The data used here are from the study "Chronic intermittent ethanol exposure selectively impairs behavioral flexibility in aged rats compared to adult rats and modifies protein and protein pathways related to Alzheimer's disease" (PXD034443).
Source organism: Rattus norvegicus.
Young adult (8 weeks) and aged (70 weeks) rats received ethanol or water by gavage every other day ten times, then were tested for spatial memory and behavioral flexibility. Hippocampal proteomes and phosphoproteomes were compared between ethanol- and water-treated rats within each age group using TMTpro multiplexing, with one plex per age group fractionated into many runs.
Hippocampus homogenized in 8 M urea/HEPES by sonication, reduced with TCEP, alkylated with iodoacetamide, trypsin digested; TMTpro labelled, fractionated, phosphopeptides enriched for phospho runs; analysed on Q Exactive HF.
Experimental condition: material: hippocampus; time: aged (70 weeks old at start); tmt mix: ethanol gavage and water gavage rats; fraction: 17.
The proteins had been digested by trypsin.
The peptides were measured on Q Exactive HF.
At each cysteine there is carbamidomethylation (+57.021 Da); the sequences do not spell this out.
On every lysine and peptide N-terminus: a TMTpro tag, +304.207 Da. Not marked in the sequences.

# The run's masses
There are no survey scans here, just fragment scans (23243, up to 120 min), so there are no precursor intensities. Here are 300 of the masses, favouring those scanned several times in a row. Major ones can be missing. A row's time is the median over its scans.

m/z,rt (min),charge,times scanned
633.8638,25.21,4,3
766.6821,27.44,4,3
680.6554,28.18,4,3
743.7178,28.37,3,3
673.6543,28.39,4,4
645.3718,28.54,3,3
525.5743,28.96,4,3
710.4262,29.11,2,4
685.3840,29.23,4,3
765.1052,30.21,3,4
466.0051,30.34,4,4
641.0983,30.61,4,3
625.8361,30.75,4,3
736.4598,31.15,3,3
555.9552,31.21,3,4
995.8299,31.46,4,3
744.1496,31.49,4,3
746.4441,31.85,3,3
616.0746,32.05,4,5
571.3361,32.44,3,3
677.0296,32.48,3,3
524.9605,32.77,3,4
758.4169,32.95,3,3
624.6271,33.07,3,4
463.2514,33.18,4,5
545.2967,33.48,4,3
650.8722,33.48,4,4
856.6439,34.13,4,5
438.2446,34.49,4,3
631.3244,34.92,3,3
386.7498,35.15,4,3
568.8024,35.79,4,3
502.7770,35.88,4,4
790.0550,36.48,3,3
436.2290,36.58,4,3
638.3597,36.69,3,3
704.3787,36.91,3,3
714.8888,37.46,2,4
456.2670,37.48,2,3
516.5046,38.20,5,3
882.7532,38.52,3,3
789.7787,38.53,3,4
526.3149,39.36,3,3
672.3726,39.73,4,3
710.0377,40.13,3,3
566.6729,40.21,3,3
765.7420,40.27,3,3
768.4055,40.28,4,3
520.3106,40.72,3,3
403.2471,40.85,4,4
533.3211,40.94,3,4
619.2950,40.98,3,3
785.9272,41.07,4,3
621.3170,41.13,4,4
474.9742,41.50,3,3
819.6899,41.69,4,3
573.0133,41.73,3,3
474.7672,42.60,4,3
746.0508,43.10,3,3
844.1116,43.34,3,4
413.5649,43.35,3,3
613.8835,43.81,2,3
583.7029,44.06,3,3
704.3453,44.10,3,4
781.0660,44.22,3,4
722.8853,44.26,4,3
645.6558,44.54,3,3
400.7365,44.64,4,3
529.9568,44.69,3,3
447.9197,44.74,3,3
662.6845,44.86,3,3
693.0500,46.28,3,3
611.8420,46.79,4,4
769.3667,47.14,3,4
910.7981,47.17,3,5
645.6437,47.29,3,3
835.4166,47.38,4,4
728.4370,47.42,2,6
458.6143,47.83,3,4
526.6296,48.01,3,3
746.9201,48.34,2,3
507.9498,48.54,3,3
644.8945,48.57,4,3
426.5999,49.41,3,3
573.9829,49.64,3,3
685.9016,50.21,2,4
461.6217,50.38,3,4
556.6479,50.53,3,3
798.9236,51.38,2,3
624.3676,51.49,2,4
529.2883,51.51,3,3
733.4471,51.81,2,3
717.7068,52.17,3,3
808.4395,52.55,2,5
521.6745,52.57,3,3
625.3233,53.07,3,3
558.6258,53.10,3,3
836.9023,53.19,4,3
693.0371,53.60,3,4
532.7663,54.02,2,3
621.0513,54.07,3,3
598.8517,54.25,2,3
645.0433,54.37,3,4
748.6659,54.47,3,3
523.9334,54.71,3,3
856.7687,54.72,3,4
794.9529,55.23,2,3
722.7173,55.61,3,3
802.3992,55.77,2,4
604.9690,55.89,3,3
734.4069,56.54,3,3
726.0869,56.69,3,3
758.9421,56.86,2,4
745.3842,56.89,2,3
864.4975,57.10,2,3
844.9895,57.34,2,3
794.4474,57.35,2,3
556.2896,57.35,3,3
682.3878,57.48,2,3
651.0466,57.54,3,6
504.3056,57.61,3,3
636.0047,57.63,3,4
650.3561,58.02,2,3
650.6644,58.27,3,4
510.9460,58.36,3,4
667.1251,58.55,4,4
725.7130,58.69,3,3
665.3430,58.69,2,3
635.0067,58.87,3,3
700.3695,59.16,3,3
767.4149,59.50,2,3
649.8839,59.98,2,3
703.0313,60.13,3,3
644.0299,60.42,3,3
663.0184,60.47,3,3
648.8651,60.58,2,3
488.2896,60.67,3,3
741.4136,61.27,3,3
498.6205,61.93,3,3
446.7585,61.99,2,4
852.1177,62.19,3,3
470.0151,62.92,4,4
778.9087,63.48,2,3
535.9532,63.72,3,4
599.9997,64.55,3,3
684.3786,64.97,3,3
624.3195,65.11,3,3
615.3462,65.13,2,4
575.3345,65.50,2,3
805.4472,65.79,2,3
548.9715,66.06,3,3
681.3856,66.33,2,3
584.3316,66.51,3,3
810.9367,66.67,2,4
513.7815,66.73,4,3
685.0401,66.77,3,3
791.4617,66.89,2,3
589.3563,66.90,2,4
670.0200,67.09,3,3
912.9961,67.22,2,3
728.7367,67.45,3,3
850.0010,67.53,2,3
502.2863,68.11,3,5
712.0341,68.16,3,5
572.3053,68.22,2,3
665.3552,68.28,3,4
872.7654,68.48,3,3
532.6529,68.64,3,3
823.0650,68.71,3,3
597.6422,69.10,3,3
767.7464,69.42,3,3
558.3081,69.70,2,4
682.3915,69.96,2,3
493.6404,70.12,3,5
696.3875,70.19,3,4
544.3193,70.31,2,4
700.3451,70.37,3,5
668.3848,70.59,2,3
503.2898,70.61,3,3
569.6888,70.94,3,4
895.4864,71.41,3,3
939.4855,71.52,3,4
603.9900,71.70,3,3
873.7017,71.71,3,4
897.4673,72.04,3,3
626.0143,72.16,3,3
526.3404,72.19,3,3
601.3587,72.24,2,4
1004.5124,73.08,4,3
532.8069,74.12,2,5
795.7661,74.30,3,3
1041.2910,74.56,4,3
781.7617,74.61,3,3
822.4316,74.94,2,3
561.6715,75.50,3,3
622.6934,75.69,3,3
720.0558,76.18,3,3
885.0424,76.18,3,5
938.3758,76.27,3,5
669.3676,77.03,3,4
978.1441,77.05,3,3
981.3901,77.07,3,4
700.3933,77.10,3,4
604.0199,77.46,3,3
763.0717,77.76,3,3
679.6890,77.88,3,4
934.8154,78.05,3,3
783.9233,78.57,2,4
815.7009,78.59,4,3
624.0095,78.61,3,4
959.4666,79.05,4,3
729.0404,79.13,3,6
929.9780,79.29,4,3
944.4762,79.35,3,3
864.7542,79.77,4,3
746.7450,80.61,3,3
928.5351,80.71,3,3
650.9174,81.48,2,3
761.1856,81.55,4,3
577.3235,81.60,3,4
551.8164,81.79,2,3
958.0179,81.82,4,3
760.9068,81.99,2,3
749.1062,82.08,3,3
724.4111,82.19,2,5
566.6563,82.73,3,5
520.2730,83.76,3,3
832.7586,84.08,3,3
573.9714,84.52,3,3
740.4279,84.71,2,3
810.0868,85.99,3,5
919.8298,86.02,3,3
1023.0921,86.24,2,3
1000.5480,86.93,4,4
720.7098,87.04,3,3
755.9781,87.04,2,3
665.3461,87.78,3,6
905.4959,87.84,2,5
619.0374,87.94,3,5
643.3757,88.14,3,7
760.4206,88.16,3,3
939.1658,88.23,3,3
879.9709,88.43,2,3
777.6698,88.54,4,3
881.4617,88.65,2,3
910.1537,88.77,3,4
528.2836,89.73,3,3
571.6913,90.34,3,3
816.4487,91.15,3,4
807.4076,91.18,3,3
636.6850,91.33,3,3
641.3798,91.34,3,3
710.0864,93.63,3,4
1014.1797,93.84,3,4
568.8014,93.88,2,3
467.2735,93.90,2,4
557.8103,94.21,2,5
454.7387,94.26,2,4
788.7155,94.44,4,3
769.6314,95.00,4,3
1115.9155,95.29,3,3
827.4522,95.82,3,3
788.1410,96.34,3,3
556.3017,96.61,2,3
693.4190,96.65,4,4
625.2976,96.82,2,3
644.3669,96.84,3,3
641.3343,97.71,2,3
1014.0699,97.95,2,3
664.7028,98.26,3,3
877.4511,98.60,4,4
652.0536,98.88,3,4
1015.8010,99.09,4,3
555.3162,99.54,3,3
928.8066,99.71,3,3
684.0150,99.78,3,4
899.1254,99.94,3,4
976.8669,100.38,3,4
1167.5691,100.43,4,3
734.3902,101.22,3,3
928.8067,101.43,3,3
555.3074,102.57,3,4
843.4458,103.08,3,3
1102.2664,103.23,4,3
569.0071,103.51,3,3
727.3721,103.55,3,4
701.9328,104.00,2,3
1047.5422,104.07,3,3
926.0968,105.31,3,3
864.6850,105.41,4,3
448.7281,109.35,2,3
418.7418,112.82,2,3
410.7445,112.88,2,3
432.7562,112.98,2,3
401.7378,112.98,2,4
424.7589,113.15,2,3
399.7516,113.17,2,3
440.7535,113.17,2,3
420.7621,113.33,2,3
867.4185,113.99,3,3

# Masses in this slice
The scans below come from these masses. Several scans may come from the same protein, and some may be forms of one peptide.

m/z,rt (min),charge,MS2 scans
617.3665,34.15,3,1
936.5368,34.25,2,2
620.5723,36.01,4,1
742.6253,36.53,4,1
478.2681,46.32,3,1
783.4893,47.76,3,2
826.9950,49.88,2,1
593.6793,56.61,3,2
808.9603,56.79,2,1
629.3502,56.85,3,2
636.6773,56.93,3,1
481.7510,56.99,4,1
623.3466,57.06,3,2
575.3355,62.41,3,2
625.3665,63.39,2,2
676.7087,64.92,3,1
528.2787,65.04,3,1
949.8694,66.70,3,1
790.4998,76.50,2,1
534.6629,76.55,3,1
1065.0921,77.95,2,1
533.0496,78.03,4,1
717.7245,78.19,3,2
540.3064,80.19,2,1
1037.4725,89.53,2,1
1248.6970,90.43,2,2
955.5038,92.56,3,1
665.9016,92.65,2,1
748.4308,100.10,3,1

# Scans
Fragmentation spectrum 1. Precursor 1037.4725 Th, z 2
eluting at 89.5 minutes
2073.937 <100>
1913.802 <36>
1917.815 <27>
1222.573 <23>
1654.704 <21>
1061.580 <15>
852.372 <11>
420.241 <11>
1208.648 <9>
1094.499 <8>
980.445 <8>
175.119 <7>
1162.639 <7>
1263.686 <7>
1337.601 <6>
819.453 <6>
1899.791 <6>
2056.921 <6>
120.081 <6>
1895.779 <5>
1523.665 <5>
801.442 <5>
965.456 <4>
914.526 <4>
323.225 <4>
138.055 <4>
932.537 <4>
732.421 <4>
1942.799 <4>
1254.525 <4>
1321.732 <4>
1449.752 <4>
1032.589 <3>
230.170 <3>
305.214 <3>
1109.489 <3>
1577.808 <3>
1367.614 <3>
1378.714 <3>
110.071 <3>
Ions assigned: 175.119: y1; 980.445: y7; 1109.489: y8; 1222.573: y9; 1337.601: y10; 1523.665: y12; 1654.704: y13; 420.241: b1; 852.372: b5; 965.456: b6; 1094.499: b7; 1254.525: b8; 1367.614: b9; 2073.937: prec; 305.214: intact tag
Assignment: DMGEDLECLCQIMR
Confidence: firm, 99%
From: Eukaryotic translation initiation factor 4 gamma 2 (Eif4g2, A0ABZ3NNC4)

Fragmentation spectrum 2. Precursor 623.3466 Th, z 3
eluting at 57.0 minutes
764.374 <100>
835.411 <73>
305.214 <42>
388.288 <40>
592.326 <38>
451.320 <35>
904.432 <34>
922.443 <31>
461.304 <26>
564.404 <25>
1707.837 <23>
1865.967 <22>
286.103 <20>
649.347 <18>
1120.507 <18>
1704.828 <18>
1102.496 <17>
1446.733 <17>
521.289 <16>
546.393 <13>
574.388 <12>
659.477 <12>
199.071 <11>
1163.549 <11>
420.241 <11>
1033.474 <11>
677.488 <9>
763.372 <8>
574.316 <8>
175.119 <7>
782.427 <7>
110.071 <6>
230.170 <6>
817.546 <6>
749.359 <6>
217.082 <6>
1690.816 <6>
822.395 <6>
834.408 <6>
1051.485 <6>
Ions assigned: -
Assignment: unknown

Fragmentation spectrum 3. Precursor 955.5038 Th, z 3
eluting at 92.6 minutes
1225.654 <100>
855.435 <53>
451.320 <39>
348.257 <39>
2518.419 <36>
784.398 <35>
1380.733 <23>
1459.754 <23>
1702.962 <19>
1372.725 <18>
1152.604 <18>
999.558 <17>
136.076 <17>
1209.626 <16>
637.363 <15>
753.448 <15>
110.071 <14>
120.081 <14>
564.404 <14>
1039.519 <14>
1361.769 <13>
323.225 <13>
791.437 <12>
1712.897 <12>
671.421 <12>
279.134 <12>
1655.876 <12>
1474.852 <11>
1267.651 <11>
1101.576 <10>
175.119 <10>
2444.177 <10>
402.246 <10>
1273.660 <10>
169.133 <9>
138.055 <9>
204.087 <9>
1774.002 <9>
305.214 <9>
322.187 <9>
Ions assigned: 175.119: y1; 402.246: y4; 671.421: y7; 999.558: y10; 1225.654: y12; 1372.725: y13; 1459.754: y14; 1655.876: y16; 1712.897: y17; 637.363: b3; 784.398: b4; 855.435: b5; 1039.519: b7; 1152.604: b8; 1209.626: b9; 791.437: b5-CH4SO; 120.081: imm(F); 305.214: intact tag
Assignment: QFGM(ox)APSIGPVSFPEAQEGLVGIGR
Confidence: firm, 99%
From: Mitochondrial inner membrane m-AAA protease component paraplegin (Spg7, Q7TT47)

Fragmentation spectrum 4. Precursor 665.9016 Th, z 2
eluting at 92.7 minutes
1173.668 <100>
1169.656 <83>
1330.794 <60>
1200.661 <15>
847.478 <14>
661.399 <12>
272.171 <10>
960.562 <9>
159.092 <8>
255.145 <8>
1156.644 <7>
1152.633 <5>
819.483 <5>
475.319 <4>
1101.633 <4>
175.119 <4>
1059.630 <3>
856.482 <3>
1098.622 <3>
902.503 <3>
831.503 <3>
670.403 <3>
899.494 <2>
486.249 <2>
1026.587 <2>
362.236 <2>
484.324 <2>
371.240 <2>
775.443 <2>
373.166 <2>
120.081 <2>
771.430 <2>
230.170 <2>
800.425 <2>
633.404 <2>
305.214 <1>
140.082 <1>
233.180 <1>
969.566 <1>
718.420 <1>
Ions assigned: 175.119: y1; 272.171: y2; 371.240: y3; 484.324: y4; 670.403: y5; 856.482: y6; 969.566: y7; 362.236: b1; 475.319: b2; 661.399: b3; 847.478: b4; 960.562: b5; 1059.630: b6; 255.145: y2-NH3; 633.404: a3; 819.483: a4; 1330.794: prec; 486.249: internal LWW; 159.092: imm(W); 305.214: intact tag
Assignment: GLWWLVPR
Confidence: firm, 99%
From: Opalin (Opalin, A0ABK0LHC2)

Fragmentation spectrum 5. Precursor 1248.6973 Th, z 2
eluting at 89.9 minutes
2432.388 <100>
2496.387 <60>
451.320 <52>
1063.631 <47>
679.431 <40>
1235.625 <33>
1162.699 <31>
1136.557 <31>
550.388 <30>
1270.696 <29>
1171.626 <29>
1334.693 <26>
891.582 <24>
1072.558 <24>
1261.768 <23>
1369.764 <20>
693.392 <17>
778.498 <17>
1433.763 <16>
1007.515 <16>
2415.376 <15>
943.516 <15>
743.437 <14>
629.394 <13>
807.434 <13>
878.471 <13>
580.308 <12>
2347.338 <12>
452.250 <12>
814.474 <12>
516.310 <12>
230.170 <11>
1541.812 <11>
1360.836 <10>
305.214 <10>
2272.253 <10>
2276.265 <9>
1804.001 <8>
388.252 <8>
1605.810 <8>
Ions assigned: 451.320: y1; 550.388: y2; 679.431: y3; 778.498: y4; 891.582: y5; 1063.631: y7; 1162.699: y8; 1261.768: y9; 1360.836: y10; 1804.001: y14; 452.250: b1; 580.308: b2; 693.392: b3; 807.434: b4; 878.471: b5; 1007.515: b6; 1136.557: b7; 1235.625: b8; 1334.693: b9; 1433.763: b10; 1605.810: b12; 516.310: b2-CH4SO; 629.394: b3-CH4SO; 743.437: b4-CH4SO; 814.474: b5-CH4SO; 943.516: b6-CH4SO; 1072.558: b7-CH4SO; 1171.626: b8-CH4SO; 1270.696: b9-CH4SO; 1369.764: b10-CH4SO; 1541.812: b12-CH4SO; 2496.387: prec; 305.214: intact tag
Assignment: M(ox)QINAEEVVVGDLVEVK
Confidence: firm, 99%
From: Sodium/potassium-transporting ATPase subunit alpha-2 (Atp1a2, P06686)

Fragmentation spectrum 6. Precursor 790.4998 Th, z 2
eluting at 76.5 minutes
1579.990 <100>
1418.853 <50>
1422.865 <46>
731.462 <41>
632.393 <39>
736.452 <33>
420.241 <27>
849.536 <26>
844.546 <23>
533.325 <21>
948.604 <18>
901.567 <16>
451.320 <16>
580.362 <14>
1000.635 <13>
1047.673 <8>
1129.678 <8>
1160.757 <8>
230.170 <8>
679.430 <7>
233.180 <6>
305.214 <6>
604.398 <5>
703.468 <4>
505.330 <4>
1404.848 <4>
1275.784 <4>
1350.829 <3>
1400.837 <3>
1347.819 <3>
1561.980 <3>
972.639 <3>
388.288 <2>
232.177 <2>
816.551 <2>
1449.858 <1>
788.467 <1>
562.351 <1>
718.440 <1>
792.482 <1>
Ions assigned: 451.320: y1; 580.362: y2; 679.430: y3; 736.452: y4; 849.536: y5; 948.604: y6; 1047.673: y7; 1160.757: y8; 420.241: b1; 533.325: b2; 632.393: b3; 731.462: b4; 844.546: b5; 901.567: b6; 1000.635: b7; 1129.678: b8; 562.351: y2-H2O; 718.440: y4-H2O; 505.330: a2; 604.398: a3; 703.468: a4; 816.551: a5; 972.639: a7; 1579.990: prec; 305.214: intact tag
Assignment: DIVVLGVEK
Confidence: firm, 99%
From: Proteasome subunit alpha type-7 (Psma7, P48004)

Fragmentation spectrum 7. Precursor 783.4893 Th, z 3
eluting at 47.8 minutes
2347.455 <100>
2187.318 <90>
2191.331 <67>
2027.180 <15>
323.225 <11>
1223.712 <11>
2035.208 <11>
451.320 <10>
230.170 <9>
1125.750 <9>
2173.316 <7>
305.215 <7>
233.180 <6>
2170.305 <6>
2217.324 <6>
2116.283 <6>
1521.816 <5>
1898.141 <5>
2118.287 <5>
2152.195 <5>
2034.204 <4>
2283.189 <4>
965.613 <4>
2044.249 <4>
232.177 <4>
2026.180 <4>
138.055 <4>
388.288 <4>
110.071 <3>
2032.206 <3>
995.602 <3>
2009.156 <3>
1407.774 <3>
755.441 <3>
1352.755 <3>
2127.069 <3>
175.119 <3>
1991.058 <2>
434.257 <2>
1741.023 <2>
Ions assigned: 451.320: y1; 1125.750: y4; 434.257: b1; 995.602: b3; 1223.712: b5; 1352.755: b6; 1898.141: b8; 305.215: intact tag
Assignment: EKELDELKK
Confidence: good, 90%
From: Sodium/potassium-transporting ATPase subunit alpha-2 (Atp1a2, P06686)

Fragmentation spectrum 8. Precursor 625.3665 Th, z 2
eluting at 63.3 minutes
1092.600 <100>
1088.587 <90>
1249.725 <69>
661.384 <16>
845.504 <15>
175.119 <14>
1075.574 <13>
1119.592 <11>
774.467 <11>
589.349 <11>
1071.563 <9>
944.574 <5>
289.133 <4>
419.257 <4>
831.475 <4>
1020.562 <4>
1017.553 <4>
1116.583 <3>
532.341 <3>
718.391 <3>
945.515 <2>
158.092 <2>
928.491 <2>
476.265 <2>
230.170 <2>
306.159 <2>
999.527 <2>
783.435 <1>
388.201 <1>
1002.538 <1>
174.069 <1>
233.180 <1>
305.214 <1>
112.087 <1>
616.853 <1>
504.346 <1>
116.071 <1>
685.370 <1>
Ions assigned: 175.119: y1; 306.159: y2; 476.265: y4; 589.349: y5; 718.391: y6; 831.475: y7; 419.257: b1; 532.341: b2; 661.384: b3; 774.467: b4; 845.504: b5; 944.574: b6; 158.092: y1-NH3; 289.133: y2-NH3; 388.201: y3-NH3; 504.346: a2; 616.853: prec-NH3++; 1249.725: prec; 112.087: imm(R-NH3); 305.214: intact tag
Assignment: NIELAVMR
Confidence: firm, 99%
From: Proteasome subunit alpha type-7 (Psma7, P48004)

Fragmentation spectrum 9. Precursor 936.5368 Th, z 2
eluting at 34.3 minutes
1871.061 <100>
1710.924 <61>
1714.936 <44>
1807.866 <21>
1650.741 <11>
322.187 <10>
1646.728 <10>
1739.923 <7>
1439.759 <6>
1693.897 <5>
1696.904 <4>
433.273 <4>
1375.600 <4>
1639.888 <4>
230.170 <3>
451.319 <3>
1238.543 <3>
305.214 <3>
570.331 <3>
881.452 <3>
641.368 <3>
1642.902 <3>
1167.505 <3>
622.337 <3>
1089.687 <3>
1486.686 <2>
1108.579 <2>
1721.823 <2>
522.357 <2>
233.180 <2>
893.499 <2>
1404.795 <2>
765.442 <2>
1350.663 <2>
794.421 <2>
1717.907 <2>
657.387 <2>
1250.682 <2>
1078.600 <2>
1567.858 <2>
Ions assigned: -
Assignment: no peptide assigned

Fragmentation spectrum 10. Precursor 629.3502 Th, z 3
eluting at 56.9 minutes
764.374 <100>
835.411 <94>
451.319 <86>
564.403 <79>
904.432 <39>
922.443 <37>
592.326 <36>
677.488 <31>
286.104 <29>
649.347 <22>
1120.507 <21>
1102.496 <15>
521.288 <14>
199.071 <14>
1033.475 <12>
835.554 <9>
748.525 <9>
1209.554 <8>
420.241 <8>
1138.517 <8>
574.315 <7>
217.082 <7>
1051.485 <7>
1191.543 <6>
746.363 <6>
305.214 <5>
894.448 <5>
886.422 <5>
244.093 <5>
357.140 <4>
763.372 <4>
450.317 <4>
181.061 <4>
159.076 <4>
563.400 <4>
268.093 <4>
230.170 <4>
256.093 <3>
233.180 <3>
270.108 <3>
Ions assigned: 451.319: y1; 564.403: y2; 677.488: y3; 748.525: y4; 835.554: y5; 420.241: b1; 521.288: b2; 592.326: b3; 649.347: b4; 764.374: b5; 835.411: b6; 922.443: b7; 1051.485: b8; 1138.517: b9; 1209.554: b10; 574.315: b3-H2O; 746.363: b5-H2O; 904.432: b7-H2O; 1033.475: b8-H2O; 1120.507: b9-H2O; 1191.543: b10-H2O; 894.448: a7; 159.076: internal AS; 199.071: internal SE-H2O; 217.082: internal SE; 244.093: internal AGD; 305.214: intact tag
Assignment: DTAGDASESALLK
Confidence: firm, 99%
From: Sodium/potassium-transporting ATPase subunit alpha-2 (Atp1a2, P06686)

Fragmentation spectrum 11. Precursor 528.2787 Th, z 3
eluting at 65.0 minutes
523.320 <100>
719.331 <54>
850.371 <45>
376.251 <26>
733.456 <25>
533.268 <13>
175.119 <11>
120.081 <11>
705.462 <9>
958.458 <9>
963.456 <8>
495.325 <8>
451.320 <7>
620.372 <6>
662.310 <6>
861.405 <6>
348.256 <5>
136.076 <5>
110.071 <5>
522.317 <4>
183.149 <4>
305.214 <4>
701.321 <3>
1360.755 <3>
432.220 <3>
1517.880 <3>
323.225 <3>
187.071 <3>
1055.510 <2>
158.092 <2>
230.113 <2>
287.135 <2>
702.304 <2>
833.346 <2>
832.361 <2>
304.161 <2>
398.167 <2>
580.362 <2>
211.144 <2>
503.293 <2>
Ions assigned: 175.119: y1; 304.161: y2; 432.220: y3; 533.268: y4; 662.310: y5; 719.331: y6; 850.371: y7; 963.456: y8; 376.251: b1; 523.320: b2; 620.372: b3; 733.456: b4; 158.092: y1-NH3; 287.135: y2-NH3; 701.321: y6-H2O; 702.304: y6-NH3; 832.361: y7-H2O; 833.346: y7-NH3; 348.256: a1; 495.325: a2; 705.462: a4; 183.149: internal PL-CO; 187.071: internal GE; 211.144: internal PL; 230.113: internal TQ; 120.081: imm(F); 305.214: intact tag
Assignment: AFPLMGETQER
Confidence: firm, 99%
From: Pleckstrin and Sec7 domain containing 2 (Psd2, A0ABK0L6K1)

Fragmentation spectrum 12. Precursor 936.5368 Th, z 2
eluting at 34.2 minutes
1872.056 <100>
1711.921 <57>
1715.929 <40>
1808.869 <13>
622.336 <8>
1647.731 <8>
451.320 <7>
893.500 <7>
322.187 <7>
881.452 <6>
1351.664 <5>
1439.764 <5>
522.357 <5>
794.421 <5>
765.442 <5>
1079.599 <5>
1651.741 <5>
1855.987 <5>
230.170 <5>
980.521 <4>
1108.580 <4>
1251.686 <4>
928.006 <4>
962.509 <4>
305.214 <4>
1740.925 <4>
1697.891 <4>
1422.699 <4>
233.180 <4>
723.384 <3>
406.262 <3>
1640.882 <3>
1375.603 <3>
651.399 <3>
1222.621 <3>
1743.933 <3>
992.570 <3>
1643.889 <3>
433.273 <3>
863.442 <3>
Ions assigned: 451.320: y1; 928.006: prec-NH3++; 1872.056: prec; 305.214: intact tag
Assignment: YGEEKPSK, carrying a sodium ion in place of a proton (+21.982 Da) at an undetermined site
Confidence: speculative, 25%
Other possibilities: QLARGM(ox)GVSEAK picked at isotope +1 (speculative, 25%); something else (tentative, 50%)
The evidence is split between these peptides.
From: Thiosulfate sulfurtransferase like domain containing 3 (Tstd3, A0ABK0LHM8), if the peptide is right

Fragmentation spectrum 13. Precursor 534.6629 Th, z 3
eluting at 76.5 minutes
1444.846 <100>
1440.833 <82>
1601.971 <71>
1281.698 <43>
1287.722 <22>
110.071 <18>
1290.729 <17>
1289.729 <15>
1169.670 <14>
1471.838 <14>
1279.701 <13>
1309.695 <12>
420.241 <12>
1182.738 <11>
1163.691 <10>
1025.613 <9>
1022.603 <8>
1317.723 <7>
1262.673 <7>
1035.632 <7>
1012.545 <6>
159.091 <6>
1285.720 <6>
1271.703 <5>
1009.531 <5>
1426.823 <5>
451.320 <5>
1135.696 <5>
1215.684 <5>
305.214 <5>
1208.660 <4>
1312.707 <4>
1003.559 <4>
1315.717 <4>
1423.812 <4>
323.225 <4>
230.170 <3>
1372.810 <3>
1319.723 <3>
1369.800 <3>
Ions assigned: -
Assignment: no reliable match

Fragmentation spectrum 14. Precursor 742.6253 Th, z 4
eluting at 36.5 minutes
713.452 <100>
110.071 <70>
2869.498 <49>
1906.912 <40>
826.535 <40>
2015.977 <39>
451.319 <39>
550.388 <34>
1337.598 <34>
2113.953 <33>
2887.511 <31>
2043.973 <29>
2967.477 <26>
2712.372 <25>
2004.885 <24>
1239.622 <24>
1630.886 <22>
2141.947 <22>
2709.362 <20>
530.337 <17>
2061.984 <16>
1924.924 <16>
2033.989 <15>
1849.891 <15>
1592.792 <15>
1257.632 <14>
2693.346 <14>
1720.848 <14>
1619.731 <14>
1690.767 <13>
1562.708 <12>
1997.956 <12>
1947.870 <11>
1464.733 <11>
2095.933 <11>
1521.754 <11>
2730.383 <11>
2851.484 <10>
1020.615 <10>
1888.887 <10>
Ions assigned: 451.319: y1; 550.388: y2; 713.452: y3; 826.535: y4; 1020.615: y6; 1562.708: b10; 1619.731: b11; 1690.767: b12; 1947.870: b14; 2004.885: b15; 2141.947: b16; 1464.733: b10-H3PO4; 1521.754: b11-H3PO4; 1592.792: b12-H3PO4; 1720.848: b13-H3PO4; 1849.891: b14-H3PO4; 1906.912: b15-H3PO4; 2043.973: b16-H3PO4; 2113.953: a16; 2967.477: prec; 110.071: imm(H)
Assignment: QS(ph)PTHEMNPRGAQEGHIYVK
Confidence: tentative, 60%
Other possibilities: something else (tentative, 40%)
From: Opalin (Opalin, A0ABK0LHC2), if the peptide is right

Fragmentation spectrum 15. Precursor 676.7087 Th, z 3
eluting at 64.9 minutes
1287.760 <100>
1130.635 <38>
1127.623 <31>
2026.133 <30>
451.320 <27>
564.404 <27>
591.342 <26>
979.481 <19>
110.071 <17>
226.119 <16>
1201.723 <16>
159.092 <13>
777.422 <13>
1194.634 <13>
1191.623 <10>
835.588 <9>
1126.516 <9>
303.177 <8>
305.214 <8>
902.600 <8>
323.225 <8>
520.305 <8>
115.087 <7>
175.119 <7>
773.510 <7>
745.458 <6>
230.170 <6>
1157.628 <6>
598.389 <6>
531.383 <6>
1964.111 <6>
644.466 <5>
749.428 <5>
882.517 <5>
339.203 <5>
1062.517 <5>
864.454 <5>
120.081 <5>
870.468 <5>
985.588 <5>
Ions assigned: 451.320: y1; 564.404: y2; 902.600: y5; 520.305: b2; 591.342: b3; 777.422: b4; 864.454: b5; 979.481: b6; 1126.516: b7; 1062.517: b7-CH4SO; 749.428: a4; 339.203: internal PQI; 159.092: imm(W); 305.214: intact tag
Assignment: SQAWSDM(ox)PQIIK
Confidence: firm, 99%
From: CRACD like (Cracdl, A0A8I6AQQ3)

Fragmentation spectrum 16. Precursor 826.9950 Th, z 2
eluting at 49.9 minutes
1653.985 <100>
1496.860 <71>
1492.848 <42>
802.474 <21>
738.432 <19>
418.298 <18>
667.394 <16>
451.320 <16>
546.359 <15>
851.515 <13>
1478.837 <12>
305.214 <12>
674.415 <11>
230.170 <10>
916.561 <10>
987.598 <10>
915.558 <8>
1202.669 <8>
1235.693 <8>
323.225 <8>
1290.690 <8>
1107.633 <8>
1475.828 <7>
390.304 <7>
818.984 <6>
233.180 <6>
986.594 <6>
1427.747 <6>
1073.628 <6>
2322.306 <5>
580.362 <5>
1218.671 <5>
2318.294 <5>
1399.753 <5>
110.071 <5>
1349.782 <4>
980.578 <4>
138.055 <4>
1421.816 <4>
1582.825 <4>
Ions assigned: 451.320: y1; 580.362: y2; 667.394: y3; 738.432: y4; 851.515: y5; 1107.633: y7; 1235.693: y8; 418.298: b1; 546.359: b2; 674.415: b3; 802.474: b4; 915.558: b5; 986.594: b6; 1073.628: b7; 1202.669: b8; 1218.671: y8-NH3; 390.304: a1; 305.214: intact tag
Assignment: LQQQLASEK
Confidence: firm, 99%
From: Huntingtin-associated protein 1 (Hap1, P54256)

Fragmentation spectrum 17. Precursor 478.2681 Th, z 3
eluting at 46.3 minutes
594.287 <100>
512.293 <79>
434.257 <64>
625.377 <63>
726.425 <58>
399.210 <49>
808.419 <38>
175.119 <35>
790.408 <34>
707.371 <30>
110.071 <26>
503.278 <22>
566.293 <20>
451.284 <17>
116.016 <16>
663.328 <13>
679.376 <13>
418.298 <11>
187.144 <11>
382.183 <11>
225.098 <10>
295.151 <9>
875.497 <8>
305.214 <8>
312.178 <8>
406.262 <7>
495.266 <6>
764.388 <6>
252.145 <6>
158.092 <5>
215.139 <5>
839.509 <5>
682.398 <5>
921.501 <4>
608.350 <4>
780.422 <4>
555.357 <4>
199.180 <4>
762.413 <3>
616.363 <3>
Ions assigned: 175.119: y1; 312.178: y2; 399.210: y3; 512.293: y4; 625.377: y5; 726.425: y6; 839.509: y7; 434.257: b1; 594.287: b2; 707.371: b3; 808.419: b4; 921.501: b5; 158.092: y1-NH3; 295.151: y2-NH3; 382.183: y3-NH3; 495.266: y4-NH3; 608.350: y5-NH3; 790.408: b4-H2O; 406.262: a1; 566.293: a2; 679.376: a3; 780.422: a4; 187.144: internal LT-CO; 215.139: internal LT; 225.098: internal SH; 110.071: imm(H); 305.214: intact tag
Assignment: ECLTLLSHR
Confidence: firm, 99%
From: Metaxin-1 (Mtx1, A0A0G2JU49)

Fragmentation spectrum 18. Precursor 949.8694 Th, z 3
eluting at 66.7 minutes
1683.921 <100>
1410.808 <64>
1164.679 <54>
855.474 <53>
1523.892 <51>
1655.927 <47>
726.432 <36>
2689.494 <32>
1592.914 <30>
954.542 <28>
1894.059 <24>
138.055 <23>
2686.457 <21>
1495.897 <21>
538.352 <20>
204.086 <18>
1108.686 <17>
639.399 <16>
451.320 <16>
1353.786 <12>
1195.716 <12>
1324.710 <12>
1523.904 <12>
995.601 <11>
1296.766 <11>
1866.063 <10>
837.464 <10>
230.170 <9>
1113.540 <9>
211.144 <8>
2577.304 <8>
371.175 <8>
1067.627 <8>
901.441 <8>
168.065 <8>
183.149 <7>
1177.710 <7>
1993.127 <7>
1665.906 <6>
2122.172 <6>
Ions assigned: 451.320: y1; 538.352: y2; 639.399: y3; 726.432: y4; 855.474: y5; 954.542: y6; 1067.627: y7; 1164.679: y8; 1324.710: y9; 995.601: b3; 1108.686: b4; 1195.716: b5; 1296.766: b6; 1353.786: b7; 1410.808: b8; 1523.892: b9; 1683.921: b10; 1894.059: b12; 1993.127: b13; 2122.172: b14; 837.464: y5-H2O; 1177.710: b5-H2O; 1665.906: b10-H2O; 1495.897: a9; 1655.927: a10; 1866.063: a12; 183.149: internal PL-CO; 211.144: internal PL; 371.175: internal LCP
Assignment: KEELSTGGLCPLVESTSK
Confidence: firm, 99%
From: CRACD like (Cracdl, A0A8I6AQQ3)

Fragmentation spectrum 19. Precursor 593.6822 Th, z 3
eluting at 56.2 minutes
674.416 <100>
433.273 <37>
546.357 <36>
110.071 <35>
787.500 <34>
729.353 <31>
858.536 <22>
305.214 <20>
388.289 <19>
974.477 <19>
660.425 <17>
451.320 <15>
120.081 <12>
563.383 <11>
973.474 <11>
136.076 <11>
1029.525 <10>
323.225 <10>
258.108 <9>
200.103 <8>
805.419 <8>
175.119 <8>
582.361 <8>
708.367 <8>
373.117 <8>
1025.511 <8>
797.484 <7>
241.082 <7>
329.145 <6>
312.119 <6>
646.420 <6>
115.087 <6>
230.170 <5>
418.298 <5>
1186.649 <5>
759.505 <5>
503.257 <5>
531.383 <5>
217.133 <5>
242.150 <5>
Ions assigned: 451.320: y1; 582.361: y2; 418.298: b1; 531.383: b2; 660.425: b3; 797.484: b4; 110.071: imm(H); 305.214: intact tag
Assignment: LLEHTEAVMK
Confidence: good, 85%
Other possibilities: something else (speculative, 15%)
From: Mitochondrial inner membrane m-AAA protease component paraplegin (Spg7, Q7TT47)

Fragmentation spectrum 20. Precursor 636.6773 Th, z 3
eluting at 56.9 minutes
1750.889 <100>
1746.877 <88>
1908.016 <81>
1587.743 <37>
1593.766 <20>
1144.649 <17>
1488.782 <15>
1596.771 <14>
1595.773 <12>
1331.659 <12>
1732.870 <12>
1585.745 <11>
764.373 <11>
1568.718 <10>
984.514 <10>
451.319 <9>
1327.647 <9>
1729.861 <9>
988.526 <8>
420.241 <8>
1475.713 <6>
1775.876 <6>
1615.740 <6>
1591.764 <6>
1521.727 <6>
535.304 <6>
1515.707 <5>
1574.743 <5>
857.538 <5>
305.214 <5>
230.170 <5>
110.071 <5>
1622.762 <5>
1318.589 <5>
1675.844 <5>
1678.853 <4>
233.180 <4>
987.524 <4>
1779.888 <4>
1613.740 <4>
Ions assigned: -
Assignment: none found

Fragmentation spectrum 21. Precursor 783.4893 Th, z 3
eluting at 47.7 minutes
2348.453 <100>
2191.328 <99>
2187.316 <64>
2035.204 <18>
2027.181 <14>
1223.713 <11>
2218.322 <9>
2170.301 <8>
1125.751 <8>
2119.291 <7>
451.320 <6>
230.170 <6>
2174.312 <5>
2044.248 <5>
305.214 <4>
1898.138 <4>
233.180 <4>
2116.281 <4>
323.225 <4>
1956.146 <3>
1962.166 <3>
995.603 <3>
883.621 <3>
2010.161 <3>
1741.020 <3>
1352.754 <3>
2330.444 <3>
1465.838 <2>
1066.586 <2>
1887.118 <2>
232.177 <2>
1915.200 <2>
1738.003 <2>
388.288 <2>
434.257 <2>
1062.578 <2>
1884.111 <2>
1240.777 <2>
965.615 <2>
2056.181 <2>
The same precursor as scan 7 and at about the same time. Recurring here: scan 7's b1, b3, b5, b6, b8, y1 and y4.
Ions assigned: 451.320: y1; 883.621: y2; 1125.751: y4; 1240.777: y5; 1915.200: y8; 434.257: b1; 995.603: b3; 1223.713: b5; 1352.754: b6; 1465.838: b7; 1898.138: b8; 2348.453: prec; 305.214: intact tag
Assignment: EKELDELKK
Confidence: good, 90%
From: Sodium/potassium-transporting ATPase subunit alpha-2 (Atp1a2, P06686)

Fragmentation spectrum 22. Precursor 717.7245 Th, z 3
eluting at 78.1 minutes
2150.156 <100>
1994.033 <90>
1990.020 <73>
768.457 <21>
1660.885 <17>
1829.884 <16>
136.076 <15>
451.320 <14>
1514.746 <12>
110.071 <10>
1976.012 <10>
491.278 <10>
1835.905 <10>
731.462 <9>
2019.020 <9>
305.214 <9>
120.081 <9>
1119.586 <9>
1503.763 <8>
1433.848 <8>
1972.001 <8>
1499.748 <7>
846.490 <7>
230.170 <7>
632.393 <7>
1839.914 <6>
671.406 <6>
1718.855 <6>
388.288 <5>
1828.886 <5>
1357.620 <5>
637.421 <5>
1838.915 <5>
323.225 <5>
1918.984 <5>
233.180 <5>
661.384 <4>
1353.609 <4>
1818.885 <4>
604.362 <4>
Ions assigned: 451.320: y1; 637.421: y3; 1660.885: y14; 491.278: b2; 604.362: b3; 661.384: b4; 1514.746: b13; 305.214: intact tag
Assignment: ADIGIAMGISGSDVSK with a sodium ion in place of a proton (+21.982 Da); the site is not settled
Confidence: tentative, 40%
Other possibilities: something else (tentative, 60%)
From: Sodium/potassium-transporting ATPase subunit alpha-2 (Atp1a2, P06686), if the peptide is right

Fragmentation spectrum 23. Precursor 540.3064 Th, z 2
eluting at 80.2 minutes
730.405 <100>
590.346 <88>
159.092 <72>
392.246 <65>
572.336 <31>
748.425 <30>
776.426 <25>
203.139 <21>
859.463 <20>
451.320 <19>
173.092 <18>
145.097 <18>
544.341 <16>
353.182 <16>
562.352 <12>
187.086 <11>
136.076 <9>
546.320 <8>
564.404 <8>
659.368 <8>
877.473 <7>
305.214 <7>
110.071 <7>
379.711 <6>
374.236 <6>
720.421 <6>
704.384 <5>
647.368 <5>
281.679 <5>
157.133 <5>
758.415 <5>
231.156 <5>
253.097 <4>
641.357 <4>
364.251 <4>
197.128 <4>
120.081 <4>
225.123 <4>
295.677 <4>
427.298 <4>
Ions assigned: 203.139: y2; 392.246: b1; 590.346: b3; 776.426: b4; 877.473: b5; 572.336: b3-H2O; 758.415: b4-H2O; 859.463: b5-H2O; 364.251: a1; 562.352: a3; 145.097: internal TA-CO; 173.092: internal TA; 159.092: imm(W); 305.214: intact tag
Assignment: SPTWTAL
Confidence: good, 90%
From: Sodium/potassium-transporting ATPase subunit alpha-2 (Atp1a2, P06686)

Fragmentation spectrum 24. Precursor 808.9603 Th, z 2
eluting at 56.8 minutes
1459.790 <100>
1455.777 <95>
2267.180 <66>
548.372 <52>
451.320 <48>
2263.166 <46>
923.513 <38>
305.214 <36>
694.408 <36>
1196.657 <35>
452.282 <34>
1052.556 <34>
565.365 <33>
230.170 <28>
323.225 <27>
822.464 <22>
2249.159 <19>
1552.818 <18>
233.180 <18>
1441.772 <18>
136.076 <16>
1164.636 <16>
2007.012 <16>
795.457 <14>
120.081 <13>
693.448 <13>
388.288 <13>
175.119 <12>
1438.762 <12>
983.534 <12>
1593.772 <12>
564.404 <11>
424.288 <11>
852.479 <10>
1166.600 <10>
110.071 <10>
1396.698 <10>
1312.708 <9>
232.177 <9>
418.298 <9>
Ions assigned: 451.320: y1; 822.464: y5; 452.282: b1; 565.365: b2; 694.408: b3; 795.457: b4; 852.479: b5; 923.513: b6; 1052.556: b7; 1166.600: b8; 424.288: a1; 120.081: imm(F); 305.214: intact tag
Assignment: FLETGAENK
Confidence: firm, 99%
From: Guanine nucleotide exchange factor DBS (Mcf2l, Q63406)

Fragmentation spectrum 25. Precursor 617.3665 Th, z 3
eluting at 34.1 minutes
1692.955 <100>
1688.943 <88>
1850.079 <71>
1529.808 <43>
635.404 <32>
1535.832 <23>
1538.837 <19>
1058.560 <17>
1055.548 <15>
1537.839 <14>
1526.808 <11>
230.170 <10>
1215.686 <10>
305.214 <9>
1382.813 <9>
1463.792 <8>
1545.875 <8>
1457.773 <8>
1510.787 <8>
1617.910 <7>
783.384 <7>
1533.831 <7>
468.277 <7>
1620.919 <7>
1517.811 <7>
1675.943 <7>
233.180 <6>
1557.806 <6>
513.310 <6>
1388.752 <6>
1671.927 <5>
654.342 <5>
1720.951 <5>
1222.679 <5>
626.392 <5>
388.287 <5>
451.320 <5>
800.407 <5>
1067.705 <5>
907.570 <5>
Ions assigned: 451.320: y1; 635.404: y3; 1067.705: y4; 1382.813: y7; 468.277: b1; 654.342: b3; 783.384: b4; 1215.686: b5; 1850.079: prec; 305.214: intact tag
Assignment: YGEEKPSK
Confidence: good, 90%
From: Thiosulfate sulfurtransferase like domain containing 3 (Tstd3, A0ABK0LHM8)

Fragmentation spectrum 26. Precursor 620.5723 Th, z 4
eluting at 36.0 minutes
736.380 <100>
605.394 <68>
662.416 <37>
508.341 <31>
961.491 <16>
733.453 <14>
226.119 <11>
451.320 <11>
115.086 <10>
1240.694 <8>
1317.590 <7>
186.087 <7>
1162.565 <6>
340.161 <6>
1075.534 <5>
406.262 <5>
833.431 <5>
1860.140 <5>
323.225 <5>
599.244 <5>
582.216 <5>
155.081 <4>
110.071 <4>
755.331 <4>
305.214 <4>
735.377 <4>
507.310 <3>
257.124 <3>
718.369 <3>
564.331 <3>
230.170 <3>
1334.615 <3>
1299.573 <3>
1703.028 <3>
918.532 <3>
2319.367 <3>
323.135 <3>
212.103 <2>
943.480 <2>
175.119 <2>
Ions assigned: 451.320: y1; 508.341: y2; 605.394: y3; 662.416: y4; 733.453: y5; 918.532: y7; 406.262: b1; 507.310: b2; 564.331: b3; 736.380: b5; 833.431: b6; 961.491: b7; 1075.534: b8; 1162.565: b9; 1334.615: b11; 718.369: b5-H2O; 943.480: b7-H2O; 1317.590: b11-NH3; 155.081: internal GP; 186.087: internal GQ; 212.103: internal GPG; 226.119: internal PQ; 257.124: internal AGQ; 340.161: internal PQN; 599.244: internal PQNSGD; 305.214: intact tag
Assignment: TTGGDPQNSGDVGAGQAGPGK
Confidence: firm, 99%
From: CRACD like (Cracdl, A0A8I6AQQ3)

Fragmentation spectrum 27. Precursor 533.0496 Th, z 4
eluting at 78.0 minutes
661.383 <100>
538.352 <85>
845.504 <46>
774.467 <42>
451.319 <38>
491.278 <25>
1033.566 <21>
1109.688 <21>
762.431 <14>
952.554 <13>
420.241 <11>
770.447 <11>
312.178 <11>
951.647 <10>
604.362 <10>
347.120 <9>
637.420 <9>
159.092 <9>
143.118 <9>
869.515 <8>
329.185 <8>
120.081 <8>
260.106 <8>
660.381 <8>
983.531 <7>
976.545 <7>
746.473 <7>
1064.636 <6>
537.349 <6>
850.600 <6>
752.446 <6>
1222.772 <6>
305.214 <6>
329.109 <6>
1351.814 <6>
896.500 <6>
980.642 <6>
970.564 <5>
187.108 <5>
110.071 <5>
Ions assigned: 451.319: y1; 538.352: y2; 637.420: y3; 752.446: y4; 420.241: y5++; 896.500: y6; 983.531: y7; 491.278: b2; 604.362: b3; 661.383: b4; 774.467: b5; 845.504: b6; 976.545: b7; 1033.566: b8; 746.473: a5; 187.108: internal VS; 260.106: internal AMG; 347.120: internal SGSD; 305.214: intact tag
Assignment: ADIGIAMGISGSDVSK
Confidence: firm, 99%
From: Sodium/potassium-transporting ATPase subunit alpha-2 (Atp1a2, P06686)

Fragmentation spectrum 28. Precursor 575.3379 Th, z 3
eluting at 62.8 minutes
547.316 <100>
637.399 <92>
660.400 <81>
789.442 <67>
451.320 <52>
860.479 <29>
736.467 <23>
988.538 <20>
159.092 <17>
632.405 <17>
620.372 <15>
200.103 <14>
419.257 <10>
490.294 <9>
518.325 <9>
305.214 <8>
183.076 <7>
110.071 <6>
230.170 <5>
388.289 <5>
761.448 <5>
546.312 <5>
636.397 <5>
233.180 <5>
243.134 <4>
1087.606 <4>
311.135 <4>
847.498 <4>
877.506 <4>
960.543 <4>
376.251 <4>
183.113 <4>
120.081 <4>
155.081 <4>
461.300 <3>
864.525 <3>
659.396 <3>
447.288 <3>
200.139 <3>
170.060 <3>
Ions assigned: 451.320: y1; 637.399: y2; 736.467: y3; 864.525: y4; 419.257: b1; 490.294: b2; 547.316: b3; 660.400: b4; 789.442: b5; 860.479: b6; 988.538: b7; 1087.606: b8; 620.372: y2-NH3; 847.498: y4-NH3; 632.405: a4; 761.448: a5; 960.543: a7; 200.103: internal AQ; 243.134: internal IE; 159.092: imm(W); 305.214: intact tag
Assignment: NAGIEAQVWK
Confidence: firm, 99%
From: Synaptopodin (Synpo, Q9Z327)

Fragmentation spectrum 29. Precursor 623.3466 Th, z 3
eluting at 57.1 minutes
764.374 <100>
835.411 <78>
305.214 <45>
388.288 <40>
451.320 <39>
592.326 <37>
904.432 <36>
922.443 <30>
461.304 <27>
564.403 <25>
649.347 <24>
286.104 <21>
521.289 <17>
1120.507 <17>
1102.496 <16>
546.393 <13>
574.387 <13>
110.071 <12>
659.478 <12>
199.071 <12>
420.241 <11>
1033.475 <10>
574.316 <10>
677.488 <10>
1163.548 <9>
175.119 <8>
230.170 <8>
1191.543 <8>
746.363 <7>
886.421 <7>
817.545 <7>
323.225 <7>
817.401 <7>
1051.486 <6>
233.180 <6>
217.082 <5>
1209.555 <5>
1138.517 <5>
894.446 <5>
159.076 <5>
Ions assigned: -
Assignment: no reliable match

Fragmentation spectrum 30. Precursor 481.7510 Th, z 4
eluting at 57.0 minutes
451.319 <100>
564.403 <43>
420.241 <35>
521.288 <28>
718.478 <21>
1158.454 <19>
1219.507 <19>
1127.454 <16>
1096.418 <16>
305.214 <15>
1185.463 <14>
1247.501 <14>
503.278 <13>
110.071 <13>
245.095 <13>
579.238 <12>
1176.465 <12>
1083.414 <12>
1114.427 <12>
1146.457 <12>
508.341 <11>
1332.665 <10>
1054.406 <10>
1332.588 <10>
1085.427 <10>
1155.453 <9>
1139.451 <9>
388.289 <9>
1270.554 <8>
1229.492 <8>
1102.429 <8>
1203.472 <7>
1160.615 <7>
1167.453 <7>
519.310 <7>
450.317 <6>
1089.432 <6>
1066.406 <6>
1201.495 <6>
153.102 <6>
Relative to scan 10, the neutral mass is about 37.95 Da heavier. Recurring here: that scan's b1, b2, y1 and y2. Shifted by that mass: scan 10's b8 to 1089.432, b9 to 1176.465, b10 to 1247.501.
Ions assigned: 451.319: y1; 564.403: y2; 1160.615: y8; 1332.665: y10; 420.241: b1; 521.288: b2; 1089.432: b8; 1176.465: b9; 1247.501: b10; 503.278: b2-H2O; 1158.454: b9-H2O; 1229.492: b10-H2O; 1219.507: a10; 305.214: intact tag
Assignment: DTAGDASESALLK + a calcium ion in place of two protons (+37.947 Da) (site open)
Confidence: good, 90%
From: Sodium/potassium-transporting ATPase subunit alpha-2 (Atp1a2, P06686)

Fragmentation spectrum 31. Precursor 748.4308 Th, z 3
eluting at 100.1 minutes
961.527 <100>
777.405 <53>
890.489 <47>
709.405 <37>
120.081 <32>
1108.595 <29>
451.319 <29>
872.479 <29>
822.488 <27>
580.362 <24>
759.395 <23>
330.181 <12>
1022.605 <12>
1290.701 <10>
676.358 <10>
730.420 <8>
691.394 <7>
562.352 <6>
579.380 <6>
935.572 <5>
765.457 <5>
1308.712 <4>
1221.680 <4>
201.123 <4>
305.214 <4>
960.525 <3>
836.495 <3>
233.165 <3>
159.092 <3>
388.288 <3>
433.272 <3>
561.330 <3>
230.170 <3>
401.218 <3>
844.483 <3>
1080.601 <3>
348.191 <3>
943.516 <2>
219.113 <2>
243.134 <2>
Ions assigned: 451.319: y1; 580.362: y2; 709.405: y3; 822.488: y4; 935.572: y5; 1022.605: y6; 433.272: b1; 561.330: b3; 676.358: b4; 777.405: b5; 890.489: b6; 961.527: b7; 1108.595: b8; 1221.680: b9; 1308.712: b10; 562.352: y2-H2O; 691.394: y3-H2O; 759.395: b5-H2O; 872.479: b6-H2O; 943.516: b7-H2O; 1290.701: b10-H2O; 1080.601: a8; 201.123: internal IS; 219.113: internal AF; 243.134: internal LE; 330.181: internal FIS-H2O; 348.191: internal FIS; 120.081: imm(F); 305.214: intact tag
Assignment: QGADTLAFISLLEEK
Confidence: firm, 99%
From: Metaxin-1 (Mtx1, A0A0G2JU49)

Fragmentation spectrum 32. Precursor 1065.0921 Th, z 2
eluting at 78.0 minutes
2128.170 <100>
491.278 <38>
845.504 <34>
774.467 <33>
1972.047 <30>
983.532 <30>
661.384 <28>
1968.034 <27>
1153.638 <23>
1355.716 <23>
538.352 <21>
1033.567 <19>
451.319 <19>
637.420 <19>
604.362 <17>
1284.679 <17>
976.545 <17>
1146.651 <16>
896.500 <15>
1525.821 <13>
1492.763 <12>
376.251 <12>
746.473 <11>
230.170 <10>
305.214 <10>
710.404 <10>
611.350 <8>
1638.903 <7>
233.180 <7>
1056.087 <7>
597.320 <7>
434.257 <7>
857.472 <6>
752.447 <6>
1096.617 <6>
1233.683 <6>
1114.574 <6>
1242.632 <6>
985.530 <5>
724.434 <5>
Same neutral mass as scan 27, in a different charge state and at about the same time. Recurring here: that scan's b7, b8, y1, y2, y3, y4, y6 and y7.
Ions assigned: 451.319: y1; 538.352: y2; 637.420: y3; 752.447: y4; 896.500: y6; 983.532: y7; 1096.617: y8; 1153.638: y9; 1284.679: y10; 1355.716: y11; 1525.821: y13; 1638.903: y14; 376.251: b1; 491.278: b2; 604.362: b3; 661.384: b4; 774.467: b5; 845.504: b6; 976.545: b7; 1033.567: b8; 1146.651: b9; 1233.683: b10; 1492.763: b13; 746.473: a5; 1056.087: prec-H2O++; 305.214: intact tag
Assignment: ADIGIAMGISGSDVSK
Confidence: firm, 99%
From: Sodium/potassium-transporting ATPase subunit alpha-2 (Atp1a2, P06686)

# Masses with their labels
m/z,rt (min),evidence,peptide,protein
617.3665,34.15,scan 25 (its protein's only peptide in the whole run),YGEEKPSK,Tstd3 (rests on one peptide)
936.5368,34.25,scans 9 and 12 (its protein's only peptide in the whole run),"YGEEKPSK and a sodium ion in place of a proton (+21.982 Da), position not fixed by the fragments (only a guess)","Tstd3, if the peptide is right (rests on one peptide)"
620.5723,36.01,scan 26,TTGGDPQNSGDVGAGQAGPGK,Cracdl
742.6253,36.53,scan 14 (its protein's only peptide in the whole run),QS(ph)PTHEMNPRGAQEGHIYVK (uncertain),"Opalin, if the peptide is right (rests on one peptide)"
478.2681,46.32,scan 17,ECLTLLSHR,Mtx1
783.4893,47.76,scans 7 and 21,EKELDELKK,Atp1a2
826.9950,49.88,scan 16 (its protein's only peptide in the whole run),LQQQLASEK,Hap1 (rests on one peptide)
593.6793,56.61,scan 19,LLEHTEAVMK,Spg7
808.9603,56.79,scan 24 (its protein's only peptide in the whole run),FLETGAENK,Mcf2l (rests on one peptide)
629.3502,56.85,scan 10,DTAGDASESALLK,Atp1a2
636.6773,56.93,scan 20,unknown,-
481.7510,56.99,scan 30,"DTAGDASESALLK and a calcium ion in place of two protons (+37.947 Da), position not fixed by the fragments",Atp1a2
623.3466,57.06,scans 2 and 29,unknown,-
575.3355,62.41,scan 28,NAGIEAQVWK,Synpo
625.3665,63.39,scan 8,NIELAVMR,Psma7
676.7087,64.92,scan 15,SQAWSDM(ox)PQIIK,Cracdl
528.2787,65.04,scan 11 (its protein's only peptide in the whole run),AFPLMGETQER,Psd2 (rests on one peptide)
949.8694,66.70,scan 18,KEELSTGGLCPLVESTSK,Cracdl
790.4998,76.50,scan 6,DIVVLGVEK,Psma7
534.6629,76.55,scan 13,unknown,-
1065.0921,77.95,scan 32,ADIGIAMGISGSDVSK,Atp1a2
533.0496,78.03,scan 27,ADIGIAMGISGSDVSK,Atp1a2
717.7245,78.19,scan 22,ADIGIAMGISGSDVSK + a sodium ion in place of a proton (+21.982 Da) (site open) (only a guess),"Atp1a2, if the peptide is right"
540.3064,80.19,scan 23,SPTWTAL,Atp1a2
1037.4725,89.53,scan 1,DMGEDLECLCQIMR,Eif4g2
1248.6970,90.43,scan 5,M(ox)QINAEEVVVGDLVEVK,Atp1a2
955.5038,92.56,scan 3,QFGM(ox)APSIGPVSFPEAQEGLVGIGR,Spg7
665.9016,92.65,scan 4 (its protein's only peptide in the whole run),GLWWLVPR,Opalin (rests on one peptide)
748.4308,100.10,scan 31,QGADTLAFISLLEEK,Mtx1

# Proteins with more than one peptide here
- Scans 3 and 19: 2 peptides of Mitochondrial inner membrane m-AAA protease component paraplegin (Spg7, Q7TT47). These scans cover residues 584-593 and 664-688 of its 781 residues.
- Scans 5, 7, 10, 21, 23, 27, 30 and 32: 5 peptides of Sodium/potassium-transporting ATPase subunit alpha-2 (Atp1a2, P06686). These scans cover residues 27-35, 176-192, 413-419, 444-456 and 725-740 of its 1020 residues. Scan 22 may belong here too.
- Scans 6 and 8: 2 peptides of Proteasome subunit alpha type-7 (Psma7, P48004). These scans cover residues 39-47 and 211-218 of its 254 residues.
- Scans 15, 18 and 26: 3 peptides of CRACD like (Cracdl, A0A8I6AQQ3). These scans cover residues 403-420, 830-850 and 1149-1160 of its 1160 residues.
- Scans 17 and 31: 2 peptides of Metaxin-1 (Mtx1, A0A0G2JU49). These scans cover residues 243-257 and 330-338 of its 472 residues.